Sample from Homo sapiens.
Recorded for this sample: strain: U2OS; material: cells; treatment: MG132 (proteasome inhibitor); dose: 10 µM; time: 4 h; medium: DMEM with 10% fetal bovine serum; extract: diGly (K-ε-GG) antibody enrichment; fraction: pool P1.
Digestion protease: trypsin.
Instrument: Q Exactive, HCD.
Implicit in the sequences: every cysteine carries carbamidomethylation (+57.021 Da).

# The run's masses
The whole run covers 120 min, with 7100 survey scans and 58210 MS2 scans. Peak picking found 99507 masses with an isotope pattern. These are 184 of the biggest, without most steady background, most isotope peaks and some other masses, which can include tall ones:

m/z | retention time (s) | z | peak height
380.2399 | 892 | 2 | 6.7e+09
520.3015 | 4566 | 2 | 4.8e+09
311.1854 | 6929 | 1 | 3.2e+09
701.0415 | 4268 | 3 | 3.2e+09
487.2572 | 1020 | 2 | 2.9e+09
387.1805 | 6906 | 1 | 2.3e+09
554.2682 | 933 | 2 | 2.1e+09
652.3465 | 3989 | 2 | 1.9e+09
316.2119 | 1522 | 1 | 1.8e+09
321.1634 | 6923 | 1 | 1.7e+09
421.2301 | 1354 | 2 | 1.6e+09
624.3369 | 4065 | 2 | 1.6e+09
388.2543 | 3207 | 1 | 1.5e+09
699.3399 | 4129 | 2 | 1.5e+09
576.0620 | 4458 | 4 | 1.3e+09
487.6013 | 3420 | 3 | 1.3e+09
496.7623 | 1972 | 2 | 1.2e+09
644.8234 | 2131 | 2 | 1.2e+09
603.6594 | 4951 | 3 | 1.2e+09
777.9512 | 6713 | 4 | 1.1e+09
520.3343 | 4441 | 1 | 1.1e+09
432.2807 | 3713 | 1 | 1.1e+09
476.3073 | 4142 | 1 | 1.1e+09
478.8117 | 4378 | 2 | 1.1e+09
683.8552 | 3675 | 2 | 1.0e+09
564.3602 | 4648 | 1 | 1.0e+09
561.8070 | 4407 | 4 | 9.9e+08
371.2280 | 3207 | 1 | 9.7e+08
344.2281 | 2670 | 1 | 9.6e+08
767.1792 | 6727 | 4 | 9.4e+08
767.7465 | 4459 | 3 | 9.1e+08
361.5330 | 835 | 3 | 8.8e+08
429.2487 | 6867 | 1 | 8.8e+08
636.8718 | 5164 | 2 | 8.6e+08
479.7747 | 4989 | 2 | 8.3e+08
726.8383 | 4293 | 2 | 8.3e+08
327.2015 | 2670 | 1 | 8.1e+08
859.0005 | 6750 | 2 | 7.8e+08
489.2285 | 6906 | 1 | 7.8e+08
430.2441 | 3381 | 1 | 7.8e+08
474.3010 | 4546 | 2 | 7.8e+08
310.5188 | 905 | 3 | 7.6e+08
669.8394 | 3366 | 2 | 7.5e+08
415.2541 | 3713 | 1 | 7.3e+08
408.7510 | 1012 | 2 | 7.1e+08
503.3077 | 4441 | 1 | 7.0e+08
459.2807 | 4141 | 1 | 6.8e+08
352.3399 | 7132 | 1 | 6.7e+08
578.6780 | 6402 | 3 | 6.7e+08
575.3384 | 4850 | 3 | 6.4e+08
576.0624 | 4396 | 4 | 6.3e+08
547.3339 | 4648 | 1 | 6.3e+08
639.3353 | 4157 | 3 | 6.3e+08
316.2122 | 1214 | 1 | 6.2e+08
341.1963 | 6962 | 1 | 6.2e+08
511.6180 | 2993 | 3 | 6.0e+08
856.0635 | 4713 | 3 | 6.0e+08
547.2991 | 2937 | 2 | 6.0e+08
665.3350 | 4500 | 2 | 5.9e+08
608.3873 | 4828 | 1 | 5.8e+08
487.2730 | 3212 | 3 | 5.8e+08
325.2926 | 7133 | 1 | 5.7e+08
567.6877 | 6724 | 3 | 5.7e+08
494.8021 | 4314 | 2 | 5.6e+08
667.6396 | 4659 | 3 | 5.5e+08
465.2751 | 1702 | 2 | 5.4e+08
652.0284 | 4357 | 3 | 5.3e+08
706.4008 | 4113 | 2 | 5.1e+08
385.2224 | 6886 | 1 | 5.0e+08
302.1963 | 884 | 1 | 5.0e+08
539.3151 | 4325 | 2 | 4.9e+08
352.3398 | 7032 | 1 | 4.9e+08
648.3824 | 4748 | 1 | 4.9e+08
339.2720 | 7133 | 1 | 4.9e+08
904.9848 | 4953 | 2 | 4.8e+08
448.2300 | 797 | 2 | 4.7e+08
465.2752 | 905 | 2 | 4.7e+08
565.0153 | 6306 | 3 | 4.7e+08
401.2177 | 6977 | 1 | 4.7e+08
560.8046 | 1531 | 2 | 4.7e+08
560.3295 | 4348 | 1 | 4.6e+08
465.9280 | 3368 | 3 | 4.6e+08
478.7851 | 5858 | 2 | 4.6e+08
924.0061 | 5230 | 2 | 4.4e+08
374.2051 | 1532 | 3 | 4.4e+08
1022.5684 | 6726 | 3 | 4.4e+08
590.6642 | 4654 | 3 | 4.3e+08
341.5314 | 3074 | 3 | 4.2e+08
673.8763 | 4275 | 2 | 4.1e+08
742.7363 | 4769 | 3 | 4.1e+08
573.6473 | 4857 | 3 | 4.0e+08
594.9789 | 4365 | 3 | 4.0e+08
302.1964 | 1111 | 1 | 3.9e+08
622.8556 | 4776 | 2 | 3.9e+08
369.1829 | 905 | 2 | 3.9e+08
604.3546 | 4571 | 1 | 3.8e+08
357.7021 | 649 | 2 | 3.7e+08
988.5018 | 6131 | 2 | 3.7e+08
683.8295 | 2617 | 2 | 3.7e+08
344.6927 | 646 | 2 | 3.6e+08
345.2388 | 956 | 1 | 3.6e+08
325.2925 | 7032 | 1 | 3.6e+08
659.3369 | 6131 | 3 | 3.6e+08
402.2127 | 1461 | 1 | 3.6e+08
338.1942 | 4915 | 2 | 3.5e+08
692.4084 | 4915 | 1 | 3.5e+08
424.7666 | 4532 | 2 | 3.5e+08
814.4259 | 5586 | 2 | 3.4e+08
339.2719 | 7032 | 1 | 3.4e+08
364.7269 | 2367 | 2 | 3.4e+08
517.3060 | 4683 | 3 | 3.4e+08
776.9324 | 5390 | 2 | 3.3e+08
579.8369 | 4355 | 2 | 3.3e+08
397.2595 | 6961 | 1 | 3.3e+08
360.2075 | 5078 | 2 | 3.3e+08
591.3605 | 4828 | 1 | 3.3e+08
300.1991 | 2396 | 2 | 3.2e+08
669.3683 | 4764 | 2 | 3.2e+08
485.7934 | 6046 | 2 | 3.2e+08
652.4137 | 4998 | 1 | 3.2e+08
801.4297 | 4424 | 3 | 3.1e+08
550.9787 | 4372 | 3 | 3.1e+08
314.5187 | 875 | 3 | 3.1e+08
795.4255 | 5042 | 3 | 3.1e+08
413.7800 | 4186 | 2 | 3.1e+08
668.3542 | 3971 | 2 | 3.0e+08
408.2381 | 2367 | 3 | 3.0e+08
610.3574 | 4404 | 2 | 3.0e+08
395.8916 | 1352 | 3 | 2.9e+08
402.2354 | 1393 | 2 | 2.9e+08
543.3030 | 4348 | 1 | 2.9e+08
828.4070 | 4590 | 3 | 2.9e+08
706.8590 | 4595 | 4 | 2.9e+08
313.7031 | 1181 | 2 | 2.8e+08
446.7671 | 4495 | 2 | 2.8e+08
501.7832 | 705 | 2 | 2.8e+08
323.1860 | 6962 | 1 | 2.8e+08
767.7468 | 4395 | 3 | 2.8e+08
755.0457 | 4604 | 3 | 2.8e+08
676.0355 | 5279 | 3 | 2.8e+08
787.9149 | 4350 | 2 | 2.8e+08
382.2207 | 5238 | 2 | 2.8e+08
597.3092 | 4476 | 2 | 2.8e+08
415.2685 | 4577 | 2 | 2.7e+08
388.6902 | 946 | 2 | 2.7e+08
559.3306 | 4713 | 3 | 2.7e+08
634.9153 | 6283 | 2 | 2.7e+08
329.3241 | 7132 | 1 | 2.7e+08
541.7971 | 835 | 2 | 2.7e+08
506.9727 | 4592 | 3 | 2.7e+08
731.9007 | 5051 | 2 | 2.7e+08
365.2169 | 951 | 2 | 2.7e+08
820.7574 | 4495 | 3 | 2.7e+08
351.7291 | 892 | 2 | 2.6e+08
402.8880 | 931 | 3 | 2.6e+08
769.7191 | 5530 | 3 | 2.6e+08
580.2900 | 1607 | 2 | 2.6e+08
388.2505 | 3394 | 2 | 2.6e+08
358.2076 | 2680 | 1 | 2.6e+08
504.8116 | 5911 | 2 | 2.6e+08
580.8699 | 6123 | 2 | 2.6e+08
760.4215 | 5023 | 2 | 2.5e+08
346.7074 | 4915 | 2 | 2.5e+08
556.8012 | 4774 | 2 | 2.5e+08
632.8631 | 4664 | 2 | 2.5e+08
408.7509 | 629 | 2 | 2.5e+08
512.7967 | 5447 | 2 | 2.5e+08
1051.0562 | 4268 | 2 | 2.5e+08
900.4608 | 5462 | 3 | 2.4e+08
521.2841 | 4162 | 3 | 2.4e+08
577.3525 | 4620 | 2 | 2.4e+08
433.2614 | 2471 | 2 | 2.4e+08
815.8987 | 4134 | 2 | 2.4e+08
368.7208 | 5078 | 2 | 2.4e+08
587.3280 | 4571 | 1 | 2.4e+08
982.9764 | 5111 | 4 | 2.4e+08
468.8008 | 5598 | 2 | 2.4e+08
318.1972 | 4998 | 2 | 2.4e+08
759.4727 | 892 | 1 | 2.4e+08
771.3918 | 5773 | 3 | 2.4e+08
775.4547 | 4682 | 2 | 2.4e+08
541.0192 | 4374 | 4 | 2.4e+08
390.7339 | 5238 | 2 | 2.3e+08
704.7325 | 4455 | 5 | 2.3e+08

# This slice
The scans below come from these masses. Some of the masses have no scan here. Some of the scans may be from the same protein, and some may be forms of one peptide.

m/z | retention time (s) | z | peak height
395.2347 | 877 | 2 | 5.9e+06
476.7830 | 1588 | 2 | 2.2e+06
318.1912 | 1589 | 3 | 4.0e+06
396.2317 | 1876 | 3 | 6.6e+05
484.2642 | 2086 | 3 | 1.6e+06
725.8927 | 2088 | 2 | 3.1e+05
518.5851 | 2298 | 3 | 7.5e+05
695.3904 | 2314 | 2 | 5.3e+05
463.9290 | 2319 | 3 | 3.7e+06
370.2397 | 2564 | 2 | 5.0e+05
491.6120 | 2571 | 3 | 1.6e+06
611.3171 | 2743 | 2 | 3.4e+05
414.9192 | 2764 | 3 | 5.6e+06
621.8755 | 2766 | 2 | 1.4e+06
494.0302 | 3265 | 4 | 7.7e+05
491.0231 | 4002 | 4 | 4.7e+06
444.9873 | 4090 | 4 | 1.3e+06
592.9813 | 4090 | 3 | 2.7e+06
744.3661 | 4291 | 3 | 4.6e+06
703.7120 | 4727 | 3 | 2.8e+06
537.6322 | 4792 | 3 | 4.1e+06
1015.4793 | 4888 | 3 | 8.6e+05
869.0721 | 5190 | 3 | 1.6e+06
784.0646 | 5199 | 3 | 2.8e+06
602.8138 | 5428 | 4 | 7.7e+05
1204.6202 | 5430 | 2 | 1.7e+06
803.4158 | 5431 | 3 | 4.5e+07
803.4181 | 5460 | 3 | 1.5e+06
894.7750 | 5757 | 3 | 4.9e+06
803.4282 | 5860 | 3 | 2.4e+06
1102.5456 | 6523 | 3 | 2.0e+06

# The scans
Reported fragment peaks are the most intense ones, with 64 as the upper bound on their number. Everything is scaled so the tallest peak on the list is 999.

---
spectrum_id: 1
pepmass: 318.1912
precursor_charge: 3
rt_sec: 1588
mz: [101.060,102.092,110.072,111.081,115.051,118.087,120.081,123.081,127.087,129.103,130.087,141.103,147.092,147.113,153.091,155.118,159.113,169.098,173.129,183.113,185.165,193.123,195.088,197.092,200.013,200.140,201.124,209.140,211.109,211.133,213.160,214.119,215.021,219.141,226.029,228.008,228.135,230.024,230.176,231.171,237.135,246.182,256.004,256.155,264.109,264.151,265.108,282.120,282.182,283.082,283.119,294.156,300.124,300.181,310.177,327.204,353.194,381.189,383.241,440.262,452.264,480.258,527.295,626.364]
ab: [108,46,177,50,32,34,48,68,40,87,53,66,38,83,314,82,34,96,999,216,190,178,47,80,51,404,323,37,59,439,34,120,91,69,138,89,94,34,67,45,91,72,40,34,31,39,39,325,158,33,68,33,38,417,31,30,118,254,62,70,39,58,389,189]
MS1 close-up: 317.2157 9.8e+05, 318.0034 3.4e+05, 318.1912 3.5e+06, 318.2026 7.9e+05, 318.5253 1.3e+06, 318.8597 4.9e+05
Ions assigned: 147.113 = y1 | 246.182 = y2 | 383.241 = y3 | 440.262 = y4 | 527.295 = y5 | 264.151 = y5^2 | 626.364 = y6 | 214.119 = b2 | 327.204 = b3 | 129.103 = y1-18 | 130.087 = y1-17 | 197.092 = b2-17 | 310.177 = b3-17 | 110.072 = Imm-H
Peptide candidates:
  VNLVSGHVK | 99%
Source protein: DDB1- and CUL4-associated factor 7 (DCAF7, P61962)

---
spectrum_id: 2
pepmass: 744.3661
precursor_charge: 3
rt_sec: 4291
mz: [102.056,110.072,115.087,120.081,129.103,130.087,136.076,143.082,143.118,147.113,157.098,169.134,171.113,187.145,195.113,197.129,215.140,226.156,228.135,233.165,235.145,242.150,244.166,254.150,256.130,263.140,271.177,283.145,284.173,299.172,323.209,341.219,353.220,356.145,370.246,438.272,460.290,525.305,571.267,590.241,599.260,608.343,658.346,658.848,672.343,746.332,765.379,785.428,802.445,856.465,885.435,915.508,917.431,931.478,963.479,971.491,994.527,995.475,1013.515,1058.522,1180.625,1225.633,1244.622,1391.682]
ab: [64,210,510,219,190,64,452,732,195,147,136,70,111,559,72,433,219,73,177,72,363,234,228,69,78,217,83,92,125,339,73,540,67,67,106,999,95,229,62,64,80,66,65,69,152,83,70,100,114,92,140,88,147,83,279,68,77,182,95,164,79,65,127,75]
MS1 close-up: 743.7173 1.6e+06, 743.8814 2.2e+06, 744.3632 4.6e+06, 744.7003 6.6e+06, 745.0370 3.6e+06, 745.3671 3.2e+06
Ions assigned: 147.113 = y1 | 244.166 = y2 | 341.219 = y3 | 171.113 = y3^2 | 438.272 = y4 | 525.305 = y5 | 672.343 = y6 | 785.428 = y7 | 856.465 = y8 | 971.491 = y9 | 1058.522 = y10 | 1244.622 = y12 | 1391.682 = y13 | 917.431 = y17^2 | 995.475 = y19^2 | 143.082 = b2 | 242.150 = b3 | 299.172 = b4 | 129.103 = y1-18 | 130.087 = y1-17 | 226.156 = y2-18 | 323.209 = y3-18 | 254.150 = y5-18^2 | 608.343 = y6-64 | 994.527 = y10-64 | 1180.625 = y12-64 | 885.435 = y17-64^2 | 963.479 = y19-64^2 | 115.087 = a2 | 271.177 = a4 | 157.098 = int VG | 195.113 = int PP | 228.135 = int AVG | 110.072 = Imm-H | 120.081 = Imm-F
Peptide candidates:
  AAVGVSM(ox)AHFSVSDALM(ox)SPPPK | 99%
Source protein: Death-inducer obliterator 1 (DIDO1, Q9BTC0)

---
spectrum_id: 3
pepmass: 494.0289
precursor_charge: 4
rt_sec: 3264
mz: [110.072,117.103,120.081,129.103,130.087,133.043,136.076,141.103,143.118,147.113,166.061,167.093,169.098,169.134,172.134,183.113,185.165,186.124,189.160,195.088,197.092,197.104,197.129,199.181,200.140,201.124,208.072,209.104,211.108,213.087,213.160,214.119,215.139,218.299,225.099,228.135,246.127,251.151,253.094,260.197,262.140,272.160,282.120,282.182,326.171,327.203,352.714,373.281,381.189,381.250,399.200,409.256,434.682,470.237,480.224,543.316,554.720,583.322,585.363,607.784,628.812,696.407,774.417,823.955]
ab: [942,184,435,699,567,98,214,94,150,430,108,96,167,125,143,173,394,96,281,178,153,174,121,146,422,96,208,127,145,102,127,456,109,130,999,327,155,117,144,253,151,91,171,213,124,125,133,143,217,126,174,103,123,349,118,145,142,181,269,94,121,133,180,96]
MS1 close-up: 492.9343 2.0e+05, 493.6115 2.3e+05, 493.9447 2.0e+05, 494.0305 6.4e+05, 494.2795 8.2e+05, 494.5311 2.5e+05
Relative to scan 1, this peptide measures about 1020.53 Da heavier. Shared peaks include that scan's b2, b3 and y1. Moved by the same mass, divided by the ion's charge: scan 1's y5^2 to 774.417 (y13^2 here).
Ions assigned: 147.113 = y1 | 262.140 = y2 | 399.200 = y3 | 470.237 = y4 | 583.322 = y5 | 696.407 = y6 | 774.417 = y13^2 | 823.955 = y14^2 | 214.119 = b2 | 327.203 = b3 | 129.103 = y1-18 | 130.087 = y1-17 | 381.189 = y3-18 | 197.092 = b2-17 | 186.124 = a2 | 282.120 = int SGH | 110.072 = Imm-H
Peptide candidates:
  VNLVSGHVK(gg)TQLIAHDK | 99%
Source protein: DDB1- and CUL4-associated factor 7 (DCAF7, P61962)

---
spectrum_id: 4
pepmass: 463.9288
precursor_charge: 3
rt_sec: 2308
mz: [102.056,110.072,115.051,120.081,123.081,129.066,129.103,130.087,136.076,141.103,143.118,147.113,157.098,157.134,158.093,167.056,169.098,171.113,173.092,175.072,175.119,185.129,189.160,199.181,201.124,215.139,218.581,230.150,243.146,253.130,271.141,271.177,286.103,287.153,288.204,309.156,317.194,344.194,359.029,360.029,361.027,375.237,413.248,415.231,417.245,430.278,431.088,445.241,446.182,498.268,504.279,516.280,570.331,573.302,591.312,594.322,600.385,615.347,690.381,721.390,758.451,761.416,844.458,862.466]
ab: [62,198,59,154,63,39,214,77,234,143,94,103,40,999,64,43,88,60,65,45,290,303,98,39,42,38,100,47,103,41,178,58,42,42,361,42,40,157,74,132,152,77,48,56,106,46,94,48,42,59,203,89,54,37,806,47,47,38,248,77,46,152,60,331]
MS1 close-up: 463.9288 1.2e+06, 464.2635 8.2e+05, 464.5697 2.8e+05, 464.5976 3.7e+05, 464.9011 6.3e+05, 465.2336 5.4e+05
Ions assigned: 175.119 = y1 | 288.204 = y2 | 417.245 = y3 | 504.279 = y4 | 591.312 = y5 | 690.381 = y6 | 761.416 = y7 | 862.466 = y8 | 185.129 = b2 | 158.093 = y1-17 | 271.177 = y2-17 | 573.302 = y5-18 | 287.153 = y5-18^2 | 844.458 = y8-18 | 594.322 = y10-18^2 | 157.134 = a2 | 143.118 = int AV-28 | 171.113 = int AV | 173.092 = int TA | 175.072 = int SS | 215.139 = int IT | 344.194 = int TK(gg) | 415.231 = int K(gg)TA | 445.241 = int TK(gg)T | 516.280 = int TK(gg)TA | 102.056 = Imm-E
Peptide candidates:
  AITK(gg)TAVSSELR | 99%
Source protein: UDP-glucose:glycoprotein glucosyltransferase 1 (UGGT1, Q9NYU2)

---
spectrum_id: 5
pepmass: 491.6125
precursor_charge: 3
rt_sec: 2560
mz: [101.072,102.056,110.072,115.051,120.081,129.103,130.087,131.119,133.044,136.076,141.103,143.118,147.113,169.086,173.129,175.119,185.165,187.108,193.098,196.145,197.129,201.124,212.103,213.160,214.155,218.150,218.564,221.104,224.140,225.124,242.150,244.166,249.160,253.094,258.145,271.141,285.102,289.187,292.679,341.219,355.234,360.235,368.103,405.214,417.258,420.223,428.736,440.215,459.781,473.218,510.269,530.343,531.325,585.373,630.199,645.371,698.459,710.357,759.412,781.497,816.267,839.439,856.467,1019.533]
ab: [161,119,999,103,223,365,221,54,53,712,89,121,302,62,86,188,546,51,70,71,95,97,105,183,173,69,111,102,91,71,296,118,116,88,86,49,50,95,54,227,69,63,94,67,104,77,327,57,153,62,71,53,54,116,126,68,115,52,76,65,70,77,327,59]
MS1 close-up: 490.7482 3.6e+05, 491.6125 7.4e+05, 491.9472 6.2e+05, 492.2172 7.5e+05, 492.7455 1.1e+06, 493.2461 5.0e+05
Ions assigned: 147.113 = y1 | 218.150 = y2 | 289.187 = y3 | 531.325 = y4 | 645.371 = y5 | 759.412 = y6 | 856.467 = y7 | 428.736 = y7^2 | 1019.533 = y8 | 510.269 = y8^2 | 213.160 = b2 | 341.219 = b3 | 129.103 = y1-18 | 130.087 = y1-17 | 201.124 = y2-17 | 839.439 = y7-17 | 420.223 = y7-17^2 | 185.165 = a2 | 355.234 = int LQL | 405.214 = int QLY | 710.357 = int PNNK(gg)AA | 101.072 = Imm-Q | 136.076 = Imm-Y
Peptide candidates:
  VLQLYPNNK(gg)AAK | 99%
Source protein: Peptidyl-prolyl cis-trans isomerase FKBP4 (FKBP4, Q02790)

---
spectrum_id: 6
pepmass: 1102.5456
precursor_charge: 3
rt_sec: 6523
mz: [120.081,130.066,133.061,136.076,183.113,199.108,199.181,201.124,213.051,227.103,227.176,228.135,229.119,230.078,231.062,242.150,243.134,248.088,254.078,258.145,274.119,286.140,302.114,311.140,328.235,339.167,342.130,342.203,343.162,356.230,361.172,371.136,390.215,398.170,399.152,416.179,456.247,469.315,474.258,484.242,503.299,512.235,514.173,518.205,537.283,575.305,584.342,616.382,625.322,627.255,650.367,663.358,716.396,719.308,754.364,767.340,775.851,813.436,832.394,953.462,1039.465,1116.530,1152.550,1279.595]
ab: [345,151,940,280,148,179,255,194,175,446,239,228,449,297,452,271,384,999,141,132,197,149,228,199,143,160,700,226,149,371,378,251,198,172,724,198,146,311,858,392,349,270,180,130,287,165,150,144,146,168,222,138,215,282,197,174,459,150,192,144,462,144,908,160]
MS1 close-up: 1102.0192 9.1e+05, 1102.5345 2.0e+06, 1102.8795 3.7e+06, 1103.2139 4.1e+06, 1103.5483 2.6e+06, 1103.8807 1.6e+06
Ions assigned: 133.061 = y1 | 248.088 = y2 | 361.172 = y3 | 474.258 = y4 | 716.396 = y5 | 242.150 = b2 | 663.358 = b6 | 1039.465 = b9 | 1152.550 = b10 | 775.851 = b14^2 | 832.394 = b15^2 | 953.462 = b17^2 | 230.078 = y2-18 | 231.062 = y2-17 | 343.162 = y3-18 | 456.247 = y4-18 | 339.167 = b3-17 | 767.340 = b14-17^2 | 199.108 = int PE-28 | 199.181 = int LL-28 | 201.124 = int DL-28 | 227.103 = int PE | 227.176 = int LL | 228.135 = int VQ | 229.119 = int DL | 243.134 = int LE | 286.140 = int DGL | 311.140 = int YF | 328.235 = int K(gg)I-28 | 342.130 = int PED | 342.203 = int LEV | 356.230 = int K(gg)I | 390.215 = int FK(gg) | 399.152 = int PEDG | 469.315 = int K(gg)IL | 503.299 = int FK(gg)I | 512.235 = int PEDGL | 514.173 = int HCTD | 537.283 = int FFK(gg) | 584.342 = int K(gg)ILD | 616.382 = int FK(gg)IL | 625.322 = int PEDGLL | 650.367 = int FFK(gg)I | 120.081 = Imm-F | 136.076 = Imm-Y
Peptide candidates:
  IQNAVHCTDLPEDGLLEVQYFFK(gg)ILDN | 90%
Source protein: Nucleoside diphosphate kinase homolog 7 (NME7, Q9Y5B8)

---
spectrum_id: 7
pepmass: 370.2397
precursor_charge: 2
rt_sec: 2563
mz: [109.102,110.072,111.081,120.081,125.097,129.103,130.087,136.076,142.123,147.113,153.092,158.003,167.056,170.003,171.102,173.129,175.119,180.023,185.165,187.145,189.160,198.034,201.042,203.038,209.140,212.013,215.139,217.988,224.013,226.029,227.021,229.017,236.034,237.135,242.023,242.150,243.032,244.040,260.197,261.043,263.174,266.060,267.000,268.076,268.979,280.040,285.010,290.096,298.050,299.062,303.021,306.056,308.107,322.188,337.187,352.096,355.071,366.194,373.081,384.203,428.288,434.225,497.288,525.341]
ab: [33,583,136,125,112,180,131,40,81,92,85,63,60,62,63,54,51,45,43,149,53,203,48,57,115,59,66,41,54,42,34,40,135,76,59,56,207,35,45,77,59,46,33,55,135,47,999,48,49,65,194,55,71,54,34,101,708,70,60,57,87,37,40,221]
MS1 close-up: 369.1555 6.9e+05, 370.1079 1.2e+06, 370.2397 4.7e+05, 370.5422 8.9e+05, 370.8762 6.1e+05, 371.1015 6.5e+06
Ions assigned: 147.113 = y1 | 260.197 = y2 | 428.288 = y4 | 525.341 = y5 | 263.174 = y5^2 | 215.139 = b2 | 129.103 = y1-18 | 130.087 = y1-17 | 187.145 = a2
Peptide candidates:
  LTPAPLK | 25%
  another sequence or form | 75%
Source protein: Wee1-like protein kinase 2 (WEE2, P0C1S8), if the peptide is right

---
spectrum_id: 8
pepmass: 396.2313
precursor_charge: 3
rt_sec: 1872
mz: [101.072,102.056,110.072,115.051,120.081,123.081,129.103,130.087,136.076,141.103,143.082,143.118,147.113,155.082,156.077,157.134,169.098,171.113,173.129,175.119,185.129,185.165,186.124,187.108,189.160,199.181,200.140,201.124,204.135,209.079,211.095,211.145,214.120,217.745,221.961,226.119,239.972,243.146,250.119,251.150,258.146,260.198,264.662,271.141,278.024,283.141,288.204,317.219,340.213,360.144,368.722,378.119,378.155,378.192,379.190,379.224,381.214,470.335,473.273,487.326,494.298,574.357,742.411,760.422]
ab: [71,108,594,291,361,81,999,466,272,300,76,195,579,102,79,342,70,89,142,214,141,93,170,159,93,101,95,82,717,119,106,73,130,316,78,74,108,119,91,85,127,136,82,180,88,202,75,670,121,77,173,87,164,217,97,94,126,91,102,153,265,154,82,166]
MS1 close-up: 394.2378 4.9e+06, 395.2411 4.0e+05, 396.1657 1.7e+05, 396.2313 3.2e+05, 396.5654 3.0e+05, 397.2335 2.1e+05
Ions assigned: 147.113 = y1 | 204.135 = y2 | 317.219 = y3 | 487.326 = y5 | 574.357 = y6 | 760.422 = y8 | 185.129 = b2 | 129.103 = y1-18 | 130.087 = y1-17 | 186.124 = y2-18 | 187.108 = y2-17 | 742.411 = y8-18 | 157.134 = a2 | 258.146 = int SGI | 102.056 = Imm-E
Peptide candidates:
  LAK(gg)GESGILGK | 99%
Source protein: U4/U6 small nuclear ribonucleoprotein Prp4 (PRPF4, O43172)

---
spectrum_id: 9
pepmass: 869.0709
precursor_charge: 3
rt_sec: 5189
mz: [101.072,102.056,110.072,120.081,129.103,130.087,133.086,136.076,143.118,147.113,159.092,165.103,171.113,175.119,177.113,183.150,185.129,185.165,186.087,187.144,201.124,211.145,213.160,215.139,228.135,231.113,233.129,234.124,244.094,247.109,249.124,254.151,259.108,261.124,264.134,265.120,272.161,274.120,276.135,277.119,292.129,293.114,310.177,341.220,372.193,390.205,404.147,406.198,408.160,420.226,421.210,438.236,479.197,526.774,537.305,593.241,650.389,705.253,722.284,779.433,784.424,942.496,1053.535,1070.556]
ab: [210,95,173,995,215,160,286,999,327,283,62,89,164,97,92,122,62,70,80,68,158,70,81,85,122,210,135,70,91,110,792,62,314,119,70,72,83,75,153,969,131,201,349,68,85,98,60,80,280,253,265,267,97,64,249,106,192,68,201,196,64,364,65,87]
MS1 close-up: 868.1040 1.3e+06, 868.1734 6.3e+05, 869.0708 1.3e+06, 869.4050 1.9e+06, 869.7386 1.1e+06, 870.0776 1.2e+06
Ions assigned: 147.113 = y1 | 310.177 = y2 | 438.236 = y3 | 537.305 = y4 | 650.389 = y5 | 779.433 = y6 | 942.496 = y7 | 1070.556 = y8 | 277.119 = b2 | 390.205 = b3 | 129.103 = y1-18 | 130.087 = y1-17 | 420.226 = y3-18 | 421.210 = y3-17 | 1053.535 = y8-17 | 526.774 = y8-18^2 | 259.108 = b2-18 | 372.193 = b3-18 | 102.056 = a1 | 249.124 = a2 | 183.150 = int IP-28 | 185.165 = int LV-28 | 186.087 = int AN | 211.145 = int IP | 213.160 = int LV | 228.135 = int VQ | 233.129 = int PY-28 | 244.094 = int NE | 261.124 = int PY | 264.134 = int QY-28 | 265.120 = int EY-28 | 276.135 = int FQ | 292.129 = int QY | 293.114 = int EY | 341.220 = int LVQ | 406.198 = int YEL | 408.160 = int PYM(ox) | 479.197 = int PYM(ox)A | 593.241 = int PYM(ox)AN | 722.284 = int PYM(ox)ANE | 101.072 = Imm-Q | 120.081 = Imm-F | 136.076 = Imm-Y
Peptide candidates:
  EFIPYM(ox)ANEYNFQYELVQYK | 99%
Source protein: UDP-glucose:glycoprotein glucosyltransferase 1 (UGGT1, Q9NYU2)

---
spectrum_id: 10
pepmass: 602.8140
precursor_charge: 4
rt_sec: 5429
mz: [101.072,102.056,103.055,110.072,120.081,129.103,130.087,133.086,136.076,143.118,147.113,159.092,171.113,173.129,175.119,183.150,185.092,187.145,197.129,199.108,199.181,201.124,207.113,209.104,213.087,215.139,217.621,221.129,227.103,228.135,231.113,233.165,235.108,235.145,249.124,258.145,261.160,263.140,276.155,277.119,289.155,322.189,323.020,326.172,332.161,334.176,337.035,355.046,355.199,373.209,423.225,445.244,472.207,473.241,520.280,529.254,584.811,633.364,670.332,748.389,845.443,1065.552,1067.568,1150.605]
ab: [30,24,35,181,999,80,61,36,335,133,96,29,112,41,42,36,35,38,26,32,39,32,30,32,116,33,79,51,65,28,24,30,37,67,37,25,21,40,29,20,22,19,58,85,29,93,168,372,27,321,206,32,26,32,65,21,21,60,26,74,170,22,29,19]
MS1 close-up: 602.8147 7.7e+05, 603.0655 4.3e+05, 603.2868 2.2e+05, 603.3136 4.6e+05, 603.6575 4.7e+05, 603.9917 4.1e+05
Ions assigned: 147.113 = y1 | 276.155 = y2 | 373.209 = y3 | 520.280 = y4 | 633.364 = y5 | 748.389 = y6 | 845.443 = y7 | 423.225 = y7^2 | 171.113 = b2 | 334.176 = b3 | 1067.568 = b10 | 584.811 = b11^2 | 129.103 = y1-18 | 130.087 = y1-17 | 258.145 = y2-18 | 355.199 = y3-18 | 1150.605 = b11-18 | 143.118 = a2 | 185.092 = int PD-28 | 199.108 = int PE-28 | 207.113 = int AY-28 | 209.104 = int AH | 213.087 = int PD | 221.129 = int TF-28 | 227.103 = int PE | 228.135 = int VQ | 231.113 = int TF-18 | 233.165 = int LF-28 | 235.108 = int AY | 235.145 = int YV-28 | 249.124 = int TF | 261.160 = int LF | 263.140 = int YV | 322.189 = int LAH | 326.172 = int PDL | 473.241 = int FPDL | 101.072 = Imm-Q | 102.056 = Imm-E | 110.072 = Imm-H | 120.081 = Imm-F | 136.076 = Imm-Y
Peptide candidates:
  VAYVQLAHGQTFTFPDLFPEK | 99%
Source protein: Large ribosomal subunit protein uL23m (MRPL23, Q16540)

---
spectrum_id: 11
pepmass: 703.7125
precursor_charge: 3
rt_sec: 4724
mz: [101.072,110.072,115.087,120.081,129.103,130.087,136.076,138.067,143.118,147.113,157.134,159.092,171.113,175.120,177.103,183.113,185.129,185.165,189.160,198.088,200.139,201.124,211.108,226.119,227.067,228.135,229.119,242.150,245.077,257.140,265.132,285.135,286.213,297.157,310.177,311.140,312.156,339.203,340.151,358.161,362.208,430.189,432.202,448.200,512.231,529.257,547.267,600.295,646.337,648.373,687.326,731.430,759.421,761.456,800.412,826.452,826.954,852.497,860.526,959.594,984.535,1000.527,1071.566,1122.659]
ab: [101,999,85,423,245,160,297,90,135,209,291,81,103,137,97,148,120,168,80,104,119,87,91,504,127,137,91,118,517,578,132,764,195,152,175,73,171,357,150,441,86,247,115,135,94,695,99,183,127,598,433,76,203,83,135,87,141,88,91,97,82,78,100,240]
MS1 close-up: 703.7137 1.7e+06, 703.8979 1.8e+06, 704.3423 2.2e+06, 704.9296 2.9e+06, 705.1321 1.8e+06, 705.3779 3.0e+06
Ions assigned: 175.120 = y1 | 432.202 = y3 | 529.257 = y4 | 265.132 = y4^2 | 600.295 = y5 | 687.326 = y6 | 800.412 = y7 | 1000.527 = y9 | 1071.566 = y10 | 826.452 = y14^2 | 245.077 = b2 | 358.161 = b3 | 512.231 = y4-17 | 227.067 = b2-18 | 340.151 = b3-18 | 339.203 = int PQL | 101.072 = Imm-Q | 826.954 = y14^2 13C
Peptide candidates:
  EDIVPQLK(gg)ASLLSAPPCR as its M+1 isotope | 99%
Source protein: Myoferlin (MYOF, Q9NZM1)

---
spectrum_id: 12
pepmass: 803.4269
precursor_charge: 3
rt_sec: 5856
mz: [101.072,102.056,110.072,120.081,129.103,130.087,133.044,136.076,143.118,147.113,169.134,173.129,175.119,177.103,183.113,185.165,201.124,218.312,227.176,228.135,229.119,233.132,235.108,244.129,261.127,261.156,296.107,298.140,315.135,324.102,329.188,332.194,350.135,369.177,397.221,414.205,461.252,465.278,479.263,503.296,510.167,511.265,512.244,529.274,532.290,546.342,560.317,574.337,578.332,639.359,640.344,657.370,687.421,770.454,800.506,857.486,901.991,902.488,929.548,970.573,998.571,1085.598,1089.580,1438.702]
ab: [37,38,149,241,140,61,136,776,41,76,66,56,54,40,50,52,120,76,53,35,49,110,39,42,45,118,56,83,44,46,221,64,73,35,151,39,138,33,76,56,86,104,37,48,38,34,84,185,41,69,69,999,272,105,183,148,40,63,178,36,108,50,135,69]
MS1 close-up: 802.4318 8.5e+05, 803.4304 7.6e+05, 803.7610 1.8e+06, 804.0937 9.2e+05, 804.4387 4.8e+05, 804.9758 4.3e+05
Ions assigned: 147.113 = y1 | 261.156 = y2 | 503.296 = y3 | 560.317 = y4 | 657.370 = y5 | 329.188 = y5^2 | 770.454 = y6 | 857.486 = y7 | 970.573 = y8 | 1085.598 = y9 | 461.252 = b4 | 574.337 = b5 | 687.421 = b6 | 800.506 = b7 | 929.548 = b8 | 465.278 = b8^2 | 1089.580 = b9 | 1438.702 = b12 | 129.103 = y1-18 | 130.087 = y1-17 | 244.129 = y2-17 | 640.344 = y5-17 | 183.113 = a2 | 546.342 = a5 | 173.129 = int LS-28 | 201.124 = int LS | 227.176 = int LI | 229.119 = int DL | 235.108 = int YA | 296.107 = int CY-28 | 324.102 = int CY | 350.135 = int YAD | 397.221 = int PGK(gg) | 510.167 = int CYAD | 511.265 = int PGK(gg)N | 101.072 = Imm-Q | 102.056 = Imm-E | 110.072 = Imm-H | 133.044 = Imm-C(cam) | 136.076 = Imm-Y
Peptide candidates:
  (pyro)-QVIHLILECYADLSLPGK(gg)NK | 99%
Source protein: Gem-associated protein 4 (GEMIN4, P57678)

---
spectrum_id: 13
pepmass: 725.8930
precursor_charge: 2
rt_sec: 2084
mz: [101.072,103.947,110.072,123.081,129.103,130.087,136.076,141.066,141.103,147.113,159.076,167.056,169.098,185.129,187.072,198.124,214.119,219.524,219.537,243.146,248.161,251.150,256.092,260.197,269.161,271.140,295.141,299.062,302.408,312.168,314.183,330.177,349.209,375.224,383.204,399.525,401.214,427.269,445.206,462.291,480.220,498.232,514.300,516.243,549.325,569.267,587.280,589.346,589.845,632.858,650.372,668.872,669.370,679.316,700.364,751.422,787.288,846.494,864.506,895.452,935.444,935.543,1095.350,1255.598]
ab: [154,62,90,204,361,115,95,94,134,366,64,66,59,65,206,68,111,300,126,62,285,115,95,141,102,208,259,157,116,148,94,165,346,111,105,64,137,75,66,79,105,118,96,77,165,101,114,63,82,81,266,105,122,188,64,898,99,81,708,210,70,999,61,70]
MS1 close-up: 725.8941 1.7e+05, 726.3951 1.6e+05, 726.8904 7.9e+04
Ions assigned: 147.113 = y1 | 248.161 = y2 | 349.209 = y3 | 462.291 = y4 | 549.325 = y5 | 650.372 = y6 | 751.422 = y7 | 864.506 = y8 | 935.543 = y9 | 589.346 = y10^2 | 632.858 = y11^2 | 187.072 = b2 | 516.243 = b4 | 587.280 = b5 | 700.364 = b6 | 401.214 = b7^2 | 129.103 = y1-18 | 130.087 = y1-17 | 846.494 = y8-18 | 256.092 = b3-18 | 498.232 = b4-18 | 569.267 = b5-18 | 159.076 = a2 | 185.129 = int AI | 312.168 = int SK(gg)-18 | 314.183 = int K(gg)A | 330.177 = int SK(gg) | 427.269 = int K(gg)AI | 445.206 = int DSK(gg) | 514.300 = int SK(gg)AI | 589.845 = y10^2 13C
Peptide candidates:
  ADSK(gg)AITTSLTTK | 99%
Source protein: UDP-glucose:glycoprotein glucosyltransferase 1 (UGGT1, Q9NYU2)

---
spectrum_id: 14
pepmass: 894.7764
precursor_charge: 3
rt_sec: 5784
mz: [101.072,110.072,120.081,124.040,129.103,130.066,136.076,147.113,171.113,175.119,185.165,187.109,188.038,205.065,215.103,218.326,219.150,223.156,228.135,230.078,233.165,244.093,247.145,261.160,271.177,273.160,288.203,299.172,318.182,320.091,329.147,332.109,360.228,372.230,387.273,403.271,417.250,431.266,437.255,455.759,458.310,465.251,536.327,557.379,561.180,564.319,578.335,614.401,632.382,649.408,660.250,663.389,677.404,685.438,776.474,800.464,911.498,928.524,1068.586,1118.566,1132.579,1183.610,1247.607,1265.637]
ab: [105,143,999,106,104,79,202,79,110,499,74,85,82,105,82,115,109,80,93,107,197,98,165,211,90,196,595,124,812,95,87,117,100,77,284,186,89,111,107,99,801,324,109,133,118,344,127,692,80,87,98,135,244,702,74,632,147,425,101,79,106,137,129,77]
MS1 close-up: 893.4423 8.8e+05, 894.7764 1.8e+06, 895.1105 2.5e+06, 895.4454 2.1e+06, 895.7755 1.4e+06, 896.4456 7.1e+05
Ions assigned: 175.119 = y1 | 288.203 = y2 | 387.273 = y3 | 458.310 = y4 | 557.379 = y5 | 614.401 = y6 | 685.438 = y7 | 800.464 = y8 | 928.524 = y9 | 1132.579 = y11 | 1247.607 = y12 | 171.113 = b2 | 318.182 = b3 | 431.266 = b4 | 578.335 = b5 | 677.404 = b6 | 776.474 = b7 | 271.177 = y2-17 | 911.498 = y9-17 | 455.759 = y9-18^2 | 1068.586 = y11-64 | 1183.610 = y12-64 | 403.271 = a4 | 649.408 = a6 | 187.109 = int DV-28 | 205.065 = int GM(ox) | 215.103 = int DV | 219.150 = int FV-28 | 228.135 = int AGV | 230.078 = int ND | 233.165 = int FI-28 | 244.093 = int QD | 247.145 = int FV | 261.160 = int FI | 299.172 = int AGVA | 320.091 = int DGM(ox) | 329.147 = int VND | 332.109 = int DSE | 360.228 = int IFV | 465.251 = int GFIF | 101.072 = Imm-Q | 120.081 = Imm-F
Peptide candidates:
  IGFIFVVNDSEDVDGM(ox)QDAGVAVLR | 99%
Source protein: UDP-glucose:glycoprotein glucosyltransferase 1 (UGGT1, Q9NYU2)

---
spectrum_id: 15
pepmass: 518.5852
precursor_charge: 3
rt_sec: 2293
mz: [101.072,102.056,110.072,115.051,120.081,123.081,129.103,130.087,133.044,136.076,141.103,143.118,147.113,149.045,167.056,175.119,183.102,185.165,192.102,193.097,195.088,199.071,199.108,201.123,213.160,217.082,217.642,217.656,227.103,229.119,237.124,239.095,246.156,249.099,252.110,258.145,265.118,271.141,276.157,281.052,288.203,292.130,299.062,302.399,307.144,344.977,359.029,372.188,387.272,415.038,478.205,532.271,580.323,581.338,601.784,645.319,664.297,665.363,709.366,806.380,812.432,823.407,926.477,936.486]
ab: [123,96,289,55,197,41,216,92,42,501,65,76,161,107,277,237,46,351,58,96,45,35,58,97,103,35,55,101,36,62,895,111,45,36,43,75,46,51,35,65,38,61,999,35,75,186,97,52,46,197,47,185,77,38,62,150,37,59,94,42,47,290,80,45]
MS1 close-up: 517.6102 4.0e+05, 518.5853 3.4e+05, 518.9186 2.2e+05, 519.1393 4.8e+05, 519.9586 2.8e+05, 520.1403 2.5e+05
Ions assigned: 147.113 = y1 | 276.157 = y2 | 665.363 = y4 | 812.432 = y5 | 926.477 = y6 | 532.271 = y7^2 | 645.319 = y9^2 | 265.118 = b2 | 129.103 = y1-18 | 130.087 = y1-17 | 258.145 = y2-18 | 237.124 = a2 | 478.205 = int PEHN | 102.056 = Imm-E | 110.072 = Imm-H | 120.081 = Imm-F | 136.076 = Imm-Y
Peptide candidates:
  TYPEHNFFK(gg)EK | 99%
Source protein: Ecotropic viral integration site 5 protein homolog (EVI5, O60447)

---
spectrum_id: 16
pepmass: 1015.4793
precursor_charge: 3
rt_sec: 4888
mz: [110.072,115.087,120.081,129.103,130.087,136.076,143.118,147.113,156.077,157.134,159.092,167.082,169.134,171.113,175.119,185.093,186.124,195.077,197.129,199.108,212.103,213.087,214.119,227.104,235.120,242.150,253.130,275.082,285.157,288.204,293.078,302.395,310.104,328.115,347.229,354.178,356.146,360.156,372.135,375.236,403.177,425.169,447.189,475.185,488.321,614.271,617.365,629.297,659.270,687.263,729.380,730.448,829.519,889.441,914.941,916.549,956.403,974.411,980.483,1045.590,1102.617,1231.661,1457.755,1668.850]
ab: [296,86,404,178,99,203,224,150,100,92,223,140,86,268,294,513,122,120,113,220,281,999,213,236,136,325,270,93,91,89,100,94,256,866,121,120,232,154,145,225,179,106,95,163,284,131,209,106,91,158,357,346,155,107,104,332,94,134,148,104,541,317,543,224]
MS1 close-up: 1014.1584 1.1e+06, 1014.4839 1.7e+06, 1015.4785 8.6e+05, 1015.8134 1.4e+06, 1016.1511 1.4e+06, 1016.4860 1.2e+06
Ions assigned: 175.119 = y1 | 288.204 = y2 | 375.236 = y3 | 488.321 = y4 | 617.365 = y5 | 730.448 = y6 | 829.519 = y7 | 916.549 = y8 | 1045.590 = y9 | 1102.617 = y10 | 1231.661 = y11 | 1457.755 = y13 | 729.380 = y13^2 | 1668.850 = y15 | 914.941 = y16^2 | 213.087 = b2 | 328.115 = b3 | 425.169 = b4 | 687.263 = b6 | 974.411 = b9 | 195.077 = b2-18 | 310.104 = b3-18 | 956.403 = b9-18 | 185.093 = a2 | 659.270 = a6 | 199.108 = int PE-28 | 212.103 = int PN | 227.104 = int PE | 356.146 = int PEE | 360.156 = int PDF | 372.135 = int CPN | 403.177 = int K(gg)C | 447.189 = int PDFS | 475.185 = int DPDF | 614.271 = int K(gg)CPN | 120.081 = Imm-F
Peptide candidates:
  DPDPDFSTVK(gg)CPNPEEGESVLELSLR | 99%
Source protein: Glucose 1,6-bisphosphate synthase (PGM2L1, Q6PCE3)

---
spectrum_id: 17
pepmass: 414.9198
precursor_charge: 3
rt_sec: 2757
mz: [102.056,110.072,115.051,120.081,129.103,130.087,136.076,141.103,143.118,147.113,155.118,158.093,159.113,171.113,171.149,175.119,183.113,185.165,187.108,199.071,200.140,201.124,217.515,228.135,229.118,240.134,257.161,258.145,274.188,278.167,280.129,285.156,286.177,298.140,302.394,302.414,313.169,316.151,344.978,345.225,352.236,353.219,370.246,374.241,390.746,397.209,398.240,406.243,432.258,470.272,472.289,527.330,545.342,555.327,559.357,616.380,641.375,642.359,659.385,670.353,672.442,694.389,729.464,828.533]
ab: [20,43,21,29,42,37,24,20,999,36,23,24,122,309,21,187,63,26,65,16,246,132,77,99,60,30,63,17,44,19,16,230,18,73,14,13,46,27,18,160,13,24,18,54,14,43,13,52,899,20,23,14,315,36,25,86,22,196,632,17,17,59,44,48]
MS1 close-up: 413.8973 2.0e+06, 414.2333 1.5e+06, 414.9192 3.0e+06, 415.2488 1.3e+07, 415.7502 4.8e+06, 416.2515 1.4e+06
Ions assigned: 147.113 = y1 | 374.241 = y3 | 616.380 = y4 | 729.464 = y5 | 828.533 = y6 | 229.118 = b2 | 316.151 = b3 | 129.103 = y1-18 | 130.087 = y1-17 | 298.140 = b3-18 | 397.209 = b4-18 | 201.124 = a2 | 102.056 = Imm-E
Peptide candidates:
  VESVVIK(gg)NLK | 90%
Source protein: Myoferlin (MYOF, Q9NZM1)

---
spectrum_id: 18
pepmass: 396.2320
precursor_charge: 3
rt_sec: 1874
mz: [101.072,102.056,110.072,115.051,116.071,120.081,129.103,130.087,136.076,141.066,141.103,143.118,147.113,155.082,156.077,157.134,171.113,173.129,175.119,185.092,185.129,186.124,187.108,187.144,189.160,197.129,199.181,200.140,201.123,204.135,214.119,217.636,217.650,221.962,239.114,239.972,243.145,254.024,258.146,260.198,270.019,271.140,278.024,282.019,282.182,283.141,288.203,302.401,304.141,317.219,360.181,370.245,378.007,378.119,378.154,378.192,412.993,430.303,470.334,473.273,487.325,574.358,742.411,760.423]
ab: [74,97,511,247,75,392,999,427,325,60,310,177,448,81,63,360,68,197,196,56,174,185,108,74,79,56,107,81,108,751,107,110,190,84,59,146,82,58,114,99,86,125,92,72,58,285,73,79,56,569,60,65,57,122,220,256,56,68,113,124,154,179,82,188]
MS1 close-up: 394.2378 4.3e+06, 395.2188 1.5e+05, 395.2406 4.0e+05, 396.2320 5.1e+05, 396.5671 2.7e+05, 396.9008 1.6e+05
Same precursor as scan 8 and at about the same time. Recurring here: that scan's b2, y1, y2, y3, y5, y6 and y8.
Ions assigned: 147.113 = y1 | 204.135 = y2 | 317.219 = y3 | 430.303 = y4 | 487.325 = y5 | 574.358 = y6 | 760.423 = y8 | 185.129 = b2 | 129.103 = y1-18 | 130.087 = y1-17 | 186.124 = y2-18 | 187.108 = y2-17 | 742.411 = y8-18 | 157.134 = a2 | 258.146 = int SGI | 102.056 = Imm-E
Peptide candidates:
  LAK(gg)GESGILGK | 99%
Source protein: U4/U6 small nuclear ribonucleoprotein Prp4 (PRPF4, O43172)

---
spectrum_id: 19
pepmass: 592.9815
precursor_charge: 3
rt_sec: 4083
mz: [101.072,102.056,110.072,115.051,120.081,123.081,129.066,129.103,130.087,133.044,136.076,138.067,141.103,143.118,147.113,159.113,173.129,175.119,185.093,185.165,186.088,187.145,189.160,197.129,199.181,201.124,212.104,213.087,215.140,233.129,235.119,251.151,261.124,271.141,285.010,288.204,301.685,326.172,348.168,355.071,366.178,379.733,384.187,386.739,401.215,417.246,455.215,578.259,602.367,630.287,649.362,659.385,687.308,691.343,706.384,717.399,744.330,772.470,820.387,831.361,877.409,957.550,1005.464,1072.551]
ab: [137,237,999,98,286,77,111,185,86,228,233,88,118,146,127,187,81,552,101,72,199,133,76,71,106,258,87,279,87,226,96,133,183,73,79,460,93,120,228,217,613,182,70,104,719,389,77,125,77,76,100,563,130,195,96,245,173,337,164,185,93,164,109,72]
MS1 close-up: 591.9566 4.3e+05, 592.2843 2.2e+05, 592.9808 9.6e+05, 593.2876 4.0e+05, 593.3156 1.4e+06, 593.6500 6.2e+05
Ions assigned: 175.119 = y1 | 288.204 = y2 | 417.246 = y3 | 659.385 = y4 | 772.470 = y5 | 386.739 = y5^2 | 957.550 = y7 | 706.384 = y11^2 | 366.178 = b3 | 578.259 = b5 | 691.343 = b6 | 820.387 = b7 | 877.409 = b8 | 1005.464 = b9 | 348.168 = b3-18 | 201.124 = a2 | 185.093 = int PD-28 | 186.088 = int GQ | 213.087 = int PD | 235.119 = int HP | 251.151 = int LH | 326.172 = int PDL | 455.215 = int PDLE | 101.072 = Imm-Q | 102.056 = Imm-E | 110.072 = Imm-H
Peptide candidates:
  DLHPDLEGQLK(gg)ELR | 99%
Source protein: UDP-glucose:glycoprotein glucosyltransferase 1 (UGGT1, Q9NYU2)

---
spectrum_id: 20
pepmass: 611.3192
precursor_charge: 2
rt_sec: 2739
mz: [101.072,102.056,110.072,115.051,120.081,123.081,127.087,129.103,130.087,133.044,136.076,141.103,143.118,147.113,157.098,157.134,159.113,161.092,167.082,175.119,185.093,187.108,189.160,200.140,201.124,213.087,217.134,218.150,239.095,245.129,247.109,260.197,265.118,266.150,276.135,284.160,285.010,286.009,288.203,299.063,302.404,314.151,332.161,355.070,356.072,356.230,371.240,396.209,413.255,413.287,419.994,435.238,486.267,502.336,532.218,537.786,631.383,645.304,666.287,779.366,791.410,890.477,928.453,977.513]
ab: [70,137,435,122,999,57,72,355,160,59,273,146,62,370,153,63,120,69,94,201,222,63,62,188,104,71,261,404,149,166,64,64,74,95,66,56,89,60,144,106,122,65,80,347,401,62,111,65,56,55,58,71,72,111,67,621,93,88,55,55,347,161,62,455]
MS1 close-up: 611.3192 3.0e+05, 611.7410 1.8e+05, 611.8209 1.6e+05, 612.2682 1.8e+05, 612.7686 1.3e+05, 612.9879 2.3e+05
Ions assigned: 147.113 = y1 | 260.197 = y2 | 502.336 = y3 | 631.383 = y4 | 791.410 = y5 | 396.209 = y5^2 | 890.477 = y6 | 977.513 = y7 | 537.786 = y8^2 | 245.129 = b2 | 332.161 = b3 | 129.103 = y1-18 | 130.087 = y1-17 | 314.151 = b3-18 | 217.134 = a2 | 266.150 = int PSV-18 | 284.160 = int PSV | 532.218 = int CEK(gg) | 645.304 = int CEK(gg)I | 102.056 = Imm-E | 120.081 = Imm-F | 133.044 = Imm-C(cam)
Peptide candidates:
  FPSVCEK(gg)IK | 99%
Source protein: Myoferlin (MYOF, Q9NZM1)

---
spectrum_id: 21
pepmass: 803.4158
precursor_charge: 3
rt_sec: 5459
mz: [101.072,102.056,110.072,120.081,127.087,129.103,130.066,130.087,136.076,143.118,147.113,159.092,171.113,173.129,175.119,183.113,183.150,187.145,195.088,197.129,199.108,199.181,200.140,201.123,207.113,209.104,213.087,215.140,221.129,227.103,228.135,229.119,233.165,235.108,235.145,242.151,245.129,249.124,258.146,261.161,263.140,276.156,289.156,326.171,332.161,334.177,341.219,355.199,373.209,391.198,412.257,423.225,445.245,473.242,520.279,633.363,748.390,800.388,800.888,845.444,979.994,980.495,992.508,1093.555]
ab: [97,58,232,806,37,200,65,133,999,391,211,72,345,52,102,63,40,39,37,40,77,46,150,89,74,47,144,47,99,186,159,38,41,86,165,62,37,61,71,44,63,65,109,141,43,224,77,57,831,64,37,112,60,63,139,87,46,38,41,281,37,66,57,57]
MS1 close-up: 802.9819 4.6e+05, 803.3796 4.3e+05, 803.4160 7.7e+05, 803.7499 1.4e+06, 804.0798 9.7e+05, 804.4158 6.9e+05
The same neutral mass as scan 10, at another charge and at about the same time. Recurring here: that scan's y1, y2, y3, y4, y5, y6, y7 and y7^2.
Ions assigned: 147.113 = y1 | 276.156 = y2 | 373.209 = y3 | 520.279 = y4 | 633.363 = y5 | 748.390 = y6 | 845.444 = y7 | 423.225 = y7^2 | 992.508 = y8 | 1093.555 = y9 | 171.113 = b2 | 334.177 = b3 | 129.103 = y1-18 | 130.087 = y1-17 | 258.146 = y2-18 | 355.199 = y3-18 | 979.994 = y17-17^2 | 143.118 = a2 | 195.088 = int HG | 199.108 = int PE-28 | 200.140 = int VQ-28 | 201.123 = int DL-28 | 207.113 = int AY-28 | 209.104 = int AH | 213.087 = int PD | 221.129 = int TF-28 | 227.103 = int PE | 228.135 = int VQ | 229.119 = int DL | 233.165 = int LF-28 | 235.108 = int AY | 235.145 = int YV-28 | 242.151 = int QL | 245.129 = int FP | 249.124 = int TF | 261.161 = int LF | 263.140 = int YV | 326.171 = int PDL | 341.219 = int VQL | 391.198 = int YVQ | 412.257 = int VQLA | 473.242 = int FPDL | 101.072 = Imm-Q | 102.056 = Imm-E | 110.072 = Imm-H | 120.081 = Imm-F | 136.076 = Imm-Y | 980.495 = y17-17^2 13C
Peptide candidates:
  VAYVQLAHGQTFTFPDLFPEK | 99%
Source protein: Large ribosomal subunit protein uL23m (MRPL23, Q16540)

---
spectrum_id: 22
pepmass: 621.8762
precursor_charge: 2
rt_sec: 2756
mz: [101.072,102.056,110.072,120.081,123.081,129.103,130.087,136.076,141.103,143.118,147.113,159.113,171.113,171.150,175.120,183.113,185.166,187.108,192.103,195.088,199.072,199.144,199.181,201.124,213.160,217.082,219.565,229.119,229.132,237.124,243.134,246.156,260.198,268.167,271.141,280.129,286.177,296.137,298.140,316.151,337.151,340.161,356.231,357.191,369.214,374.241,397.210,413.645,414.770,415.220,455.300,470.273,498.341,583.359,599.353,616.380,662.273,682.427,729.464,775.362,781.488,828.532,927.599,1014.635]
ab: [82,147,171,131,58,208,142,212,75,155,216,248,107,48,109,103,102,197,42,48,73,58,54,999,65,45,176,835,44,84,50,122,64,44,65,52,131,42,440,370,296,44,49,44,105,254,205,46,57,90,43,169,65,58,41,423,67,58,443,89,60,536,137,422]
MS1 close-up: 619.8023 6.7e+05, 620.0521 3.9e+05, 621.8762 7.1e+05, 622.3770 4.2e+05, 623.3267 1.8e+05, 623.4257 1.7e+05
The same neutral mass as scan 17, in a different charge state and at about the same time. Shared peaks include that scan's b2, b3, y1, y3, y4, y5 and y6.
Ions assigned: 147.113 = y1 | 260.198 = y2 | 374.241 = y3 | 616.380 = y4 | 729.464 = y5 | 828.532 = y6 | 414.770 = y6^2 | 927.599 = y7 | 1014.635 = y8 | 229.119 = b2 | 316.151 = b3 | 415.220 = b4 | 129.103 = y1-18 | 130.087 = y1-17 | 356.231 = y3-18 | 599.353 = y4-17 | 298.140 = b3-18 | 397.210 = b4-18 | 201.124 = a2 | 159.113 = int SV-28 | 171.150 = int VV-28 | 185.166 = int VI-28 | 187.108 = int SV | 199.072 = int ES-18 | 199.144 = int VV | 213.160 = int VI | 217.082 = int ES | 268.167 = int SVV-18 | 286.177 = int SVV | 357.191 = int K(gg)N | 455.300 = int VIK(gg) | 470.273 = int IK(gg)N | 583.359 = int IK(gg)NL | 102.056 = Imm-E
Peptide candidates:
  VESVVIK(gg)NLK | 99%
Source protein: Myoferlin (MYOF, Q9NZM1)

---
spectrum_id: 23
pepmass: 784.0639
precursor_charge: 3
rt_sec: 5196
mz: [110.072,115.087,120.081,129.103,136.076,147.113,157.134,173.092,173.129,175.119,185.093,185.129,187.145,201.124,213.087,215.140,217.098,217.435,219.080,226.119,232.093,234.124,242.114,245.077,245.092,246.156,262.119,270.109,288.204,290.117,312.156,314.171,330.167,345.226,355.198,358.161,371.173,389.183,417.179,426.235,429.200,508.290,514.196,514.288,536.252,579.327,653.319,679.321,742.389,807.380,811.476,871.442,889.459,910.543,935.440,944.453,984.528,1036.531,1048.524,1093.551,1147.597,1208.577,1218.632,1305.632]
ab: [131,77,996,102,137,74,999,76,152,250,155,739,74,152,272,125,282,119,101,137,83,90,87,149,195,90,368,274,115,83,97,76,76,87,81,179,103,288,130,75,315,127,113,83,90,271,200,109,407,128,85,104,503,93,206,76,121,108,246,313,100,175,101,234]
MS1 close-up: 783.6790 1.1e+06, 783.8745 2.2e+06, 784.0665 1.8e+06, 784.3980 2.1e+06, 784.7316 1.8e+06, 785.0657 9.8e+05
Ions assigned: 175.119 = y1 | 679.321 = y4 | 807.380 = y5 | 935.440 = y6 | 1048.524 = y7 | 1147.597 = y8 | 1218.632 = y9 | 185.129 = b2 | 314.171 = b3 | 429.200 = b4 | 871.442 = y6-64 | 984.528 = y7-64 | 157.134 = a2 | 290.117 = int AM(ox)A | 312.156 = int DIT-18 | 330.167 = int DIT | 358.161 = int LED | 389.183 = int AM(ox)AV
Peptide candidates:
  ALEDITASIAM(ox)AVIQQK(gg)M(ox)DR | 99%
Source protein: Gem-associated protein 4 (GEMIN4, P57678)
Likely co-fragmented peptide: FNPDGFFYAYVAR/2 at m/z 783.87, with 246.156 = y2 | 262.119 = b2 | 345.226 = y3 | 508.290 = y4 | 579.327 = y5 | 742.389 = y6 | 889.459 = y7 | 1036.531 = y8 | 1093.551 = y9 | 1208.577 = y10 | 1305.632 = y11

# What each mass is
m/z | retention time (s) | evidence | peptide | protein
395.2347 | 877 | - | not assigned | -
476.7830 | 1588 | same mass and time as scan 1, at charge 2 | VNLVSGHVK | DCAF7
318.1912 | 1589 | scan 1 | VNLVSGHVK | DCAF7
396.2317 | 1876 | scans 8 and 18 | LAK(gg)GESGILGK | PRPF4
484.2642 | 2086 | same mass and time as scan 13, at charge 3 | ADSK(gg)AITTSLTTK | UGGT1
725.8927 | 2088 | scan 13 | ADSK(gg)AITTSLTTK | UGGT1
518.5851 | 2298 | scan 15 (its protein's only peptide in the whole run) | TYPEHNFFK(gg)EK | EVI5 (rests on one peptide)
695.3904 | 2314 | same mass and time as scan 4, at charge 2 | AITK(gg)TAVSSELR | UGGT1
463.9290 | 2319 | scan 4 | AITK(gg)TAVSSELR | UGGT1
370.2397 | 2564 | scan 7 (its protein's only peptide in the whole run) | LTPAPLK (only a guess) | WEE2, if the peptide is right (rests on one peptide)
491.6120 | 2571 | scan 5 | VLQLYPNNK(gg)AAK | FKBP4
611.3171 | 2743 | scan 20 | FPSVCEK(gg)IK | MYOF
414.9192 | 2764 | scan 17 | VESVVIK(gg)NLK | MYOF
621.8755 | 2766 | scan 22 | VESVVIK(gg)NLK | MYOF
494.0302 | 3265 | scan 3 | VNLVSGHVK(gg)TQLIAHDK | DCAF7
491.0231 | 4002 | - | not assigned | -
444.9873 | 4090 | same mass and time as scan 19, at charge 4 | DLHPDLEGQLK(gg)ELR | UGGT1
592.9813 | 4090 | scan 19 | DLHPDLEGQLK(gg)ELR | UGGT1
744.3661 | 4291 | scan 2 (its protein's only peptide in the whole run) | AAVGVSM(ox)AHFSVSDALM(ox)SPPPK | DIDO1 (rests on one peptide)
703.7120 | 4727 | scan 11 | EDIVPQLK(gg)ASLLSAPPCR as its M+1 isotope | MYOF
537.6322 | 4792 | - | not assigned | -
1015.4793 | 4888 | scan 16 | DPDPDFSTVK(gg)CPNPEEGESVLELSLR | PGM2L1
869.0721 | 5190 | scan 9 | EFIPYM(ox)ANEYNFQYELVQYK | UGGT1
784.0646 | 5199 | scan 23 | ALEDITASIAM(ox)AVIQQK(gg)M(ox)DR | GEMIN4
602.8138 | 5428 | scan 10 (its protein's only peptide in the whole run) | VAYVQLAHGQTFTFPDLFPEK | MRPL23 (rests on one peptide)
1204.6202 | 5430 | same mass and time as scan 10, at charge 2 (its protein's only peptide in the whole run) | VAYVQLAHGQTFTFPDLFPEK | MRPL23 (rests on one peptide)
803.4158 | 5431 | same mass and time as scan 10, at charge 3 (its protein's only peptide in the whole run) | VAYVQLAHGQTFTFPDLFPEK | MRPL23 (rests on one peptide)
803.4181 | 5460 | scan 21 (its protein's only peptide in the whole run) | VAYVQLAHGQTFTFPDLFPEK | MRPL23 (rests on one peptide)
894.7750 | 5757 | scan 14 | IGFIFVVNDSEDVDGM(ox)QDAGVAVLR | UGGT1
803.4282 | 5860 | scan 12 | (pyro)-QVIHLILECYADLSLPGK(gg)NK | GEMIN4
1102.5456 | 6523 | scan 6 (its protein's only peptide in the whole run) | IQNAVHCTDLPEDGLLEVQYFFK(gg)ILDN | NME7 (rests on one peptide)

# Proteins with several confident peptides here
- Scans 1 and 3: 2 peptides of DDB1- and CUL4-associated factor 7 (DCAF7, P61962). These scans cover residues 159-175 of its 342 residues.
- Scans 4, 9, 13, 14 and 19: 5 peptides of UDP-glucose:glycoprotein glucosyltransferase 1 (UGGT1, Q9NYU2). These scans cover residues 42-54, 292-305, 359-370, 529-553 and 1301-1320 of its 1555 residues.
- Scans 11, 17, 20 and 22: 3 peptides of Myoferlin (MYOF, Q9NZM1). These scans cover residues 431-439, 1338-1347 and 1409-1426 of its 2061 residues.
- Scans 12 and 23: 2 peptides of Gem-associated protein 4 (GEMIN4, P57678). These scans cover residues 398-417 and 478-497 of its 1058 residues.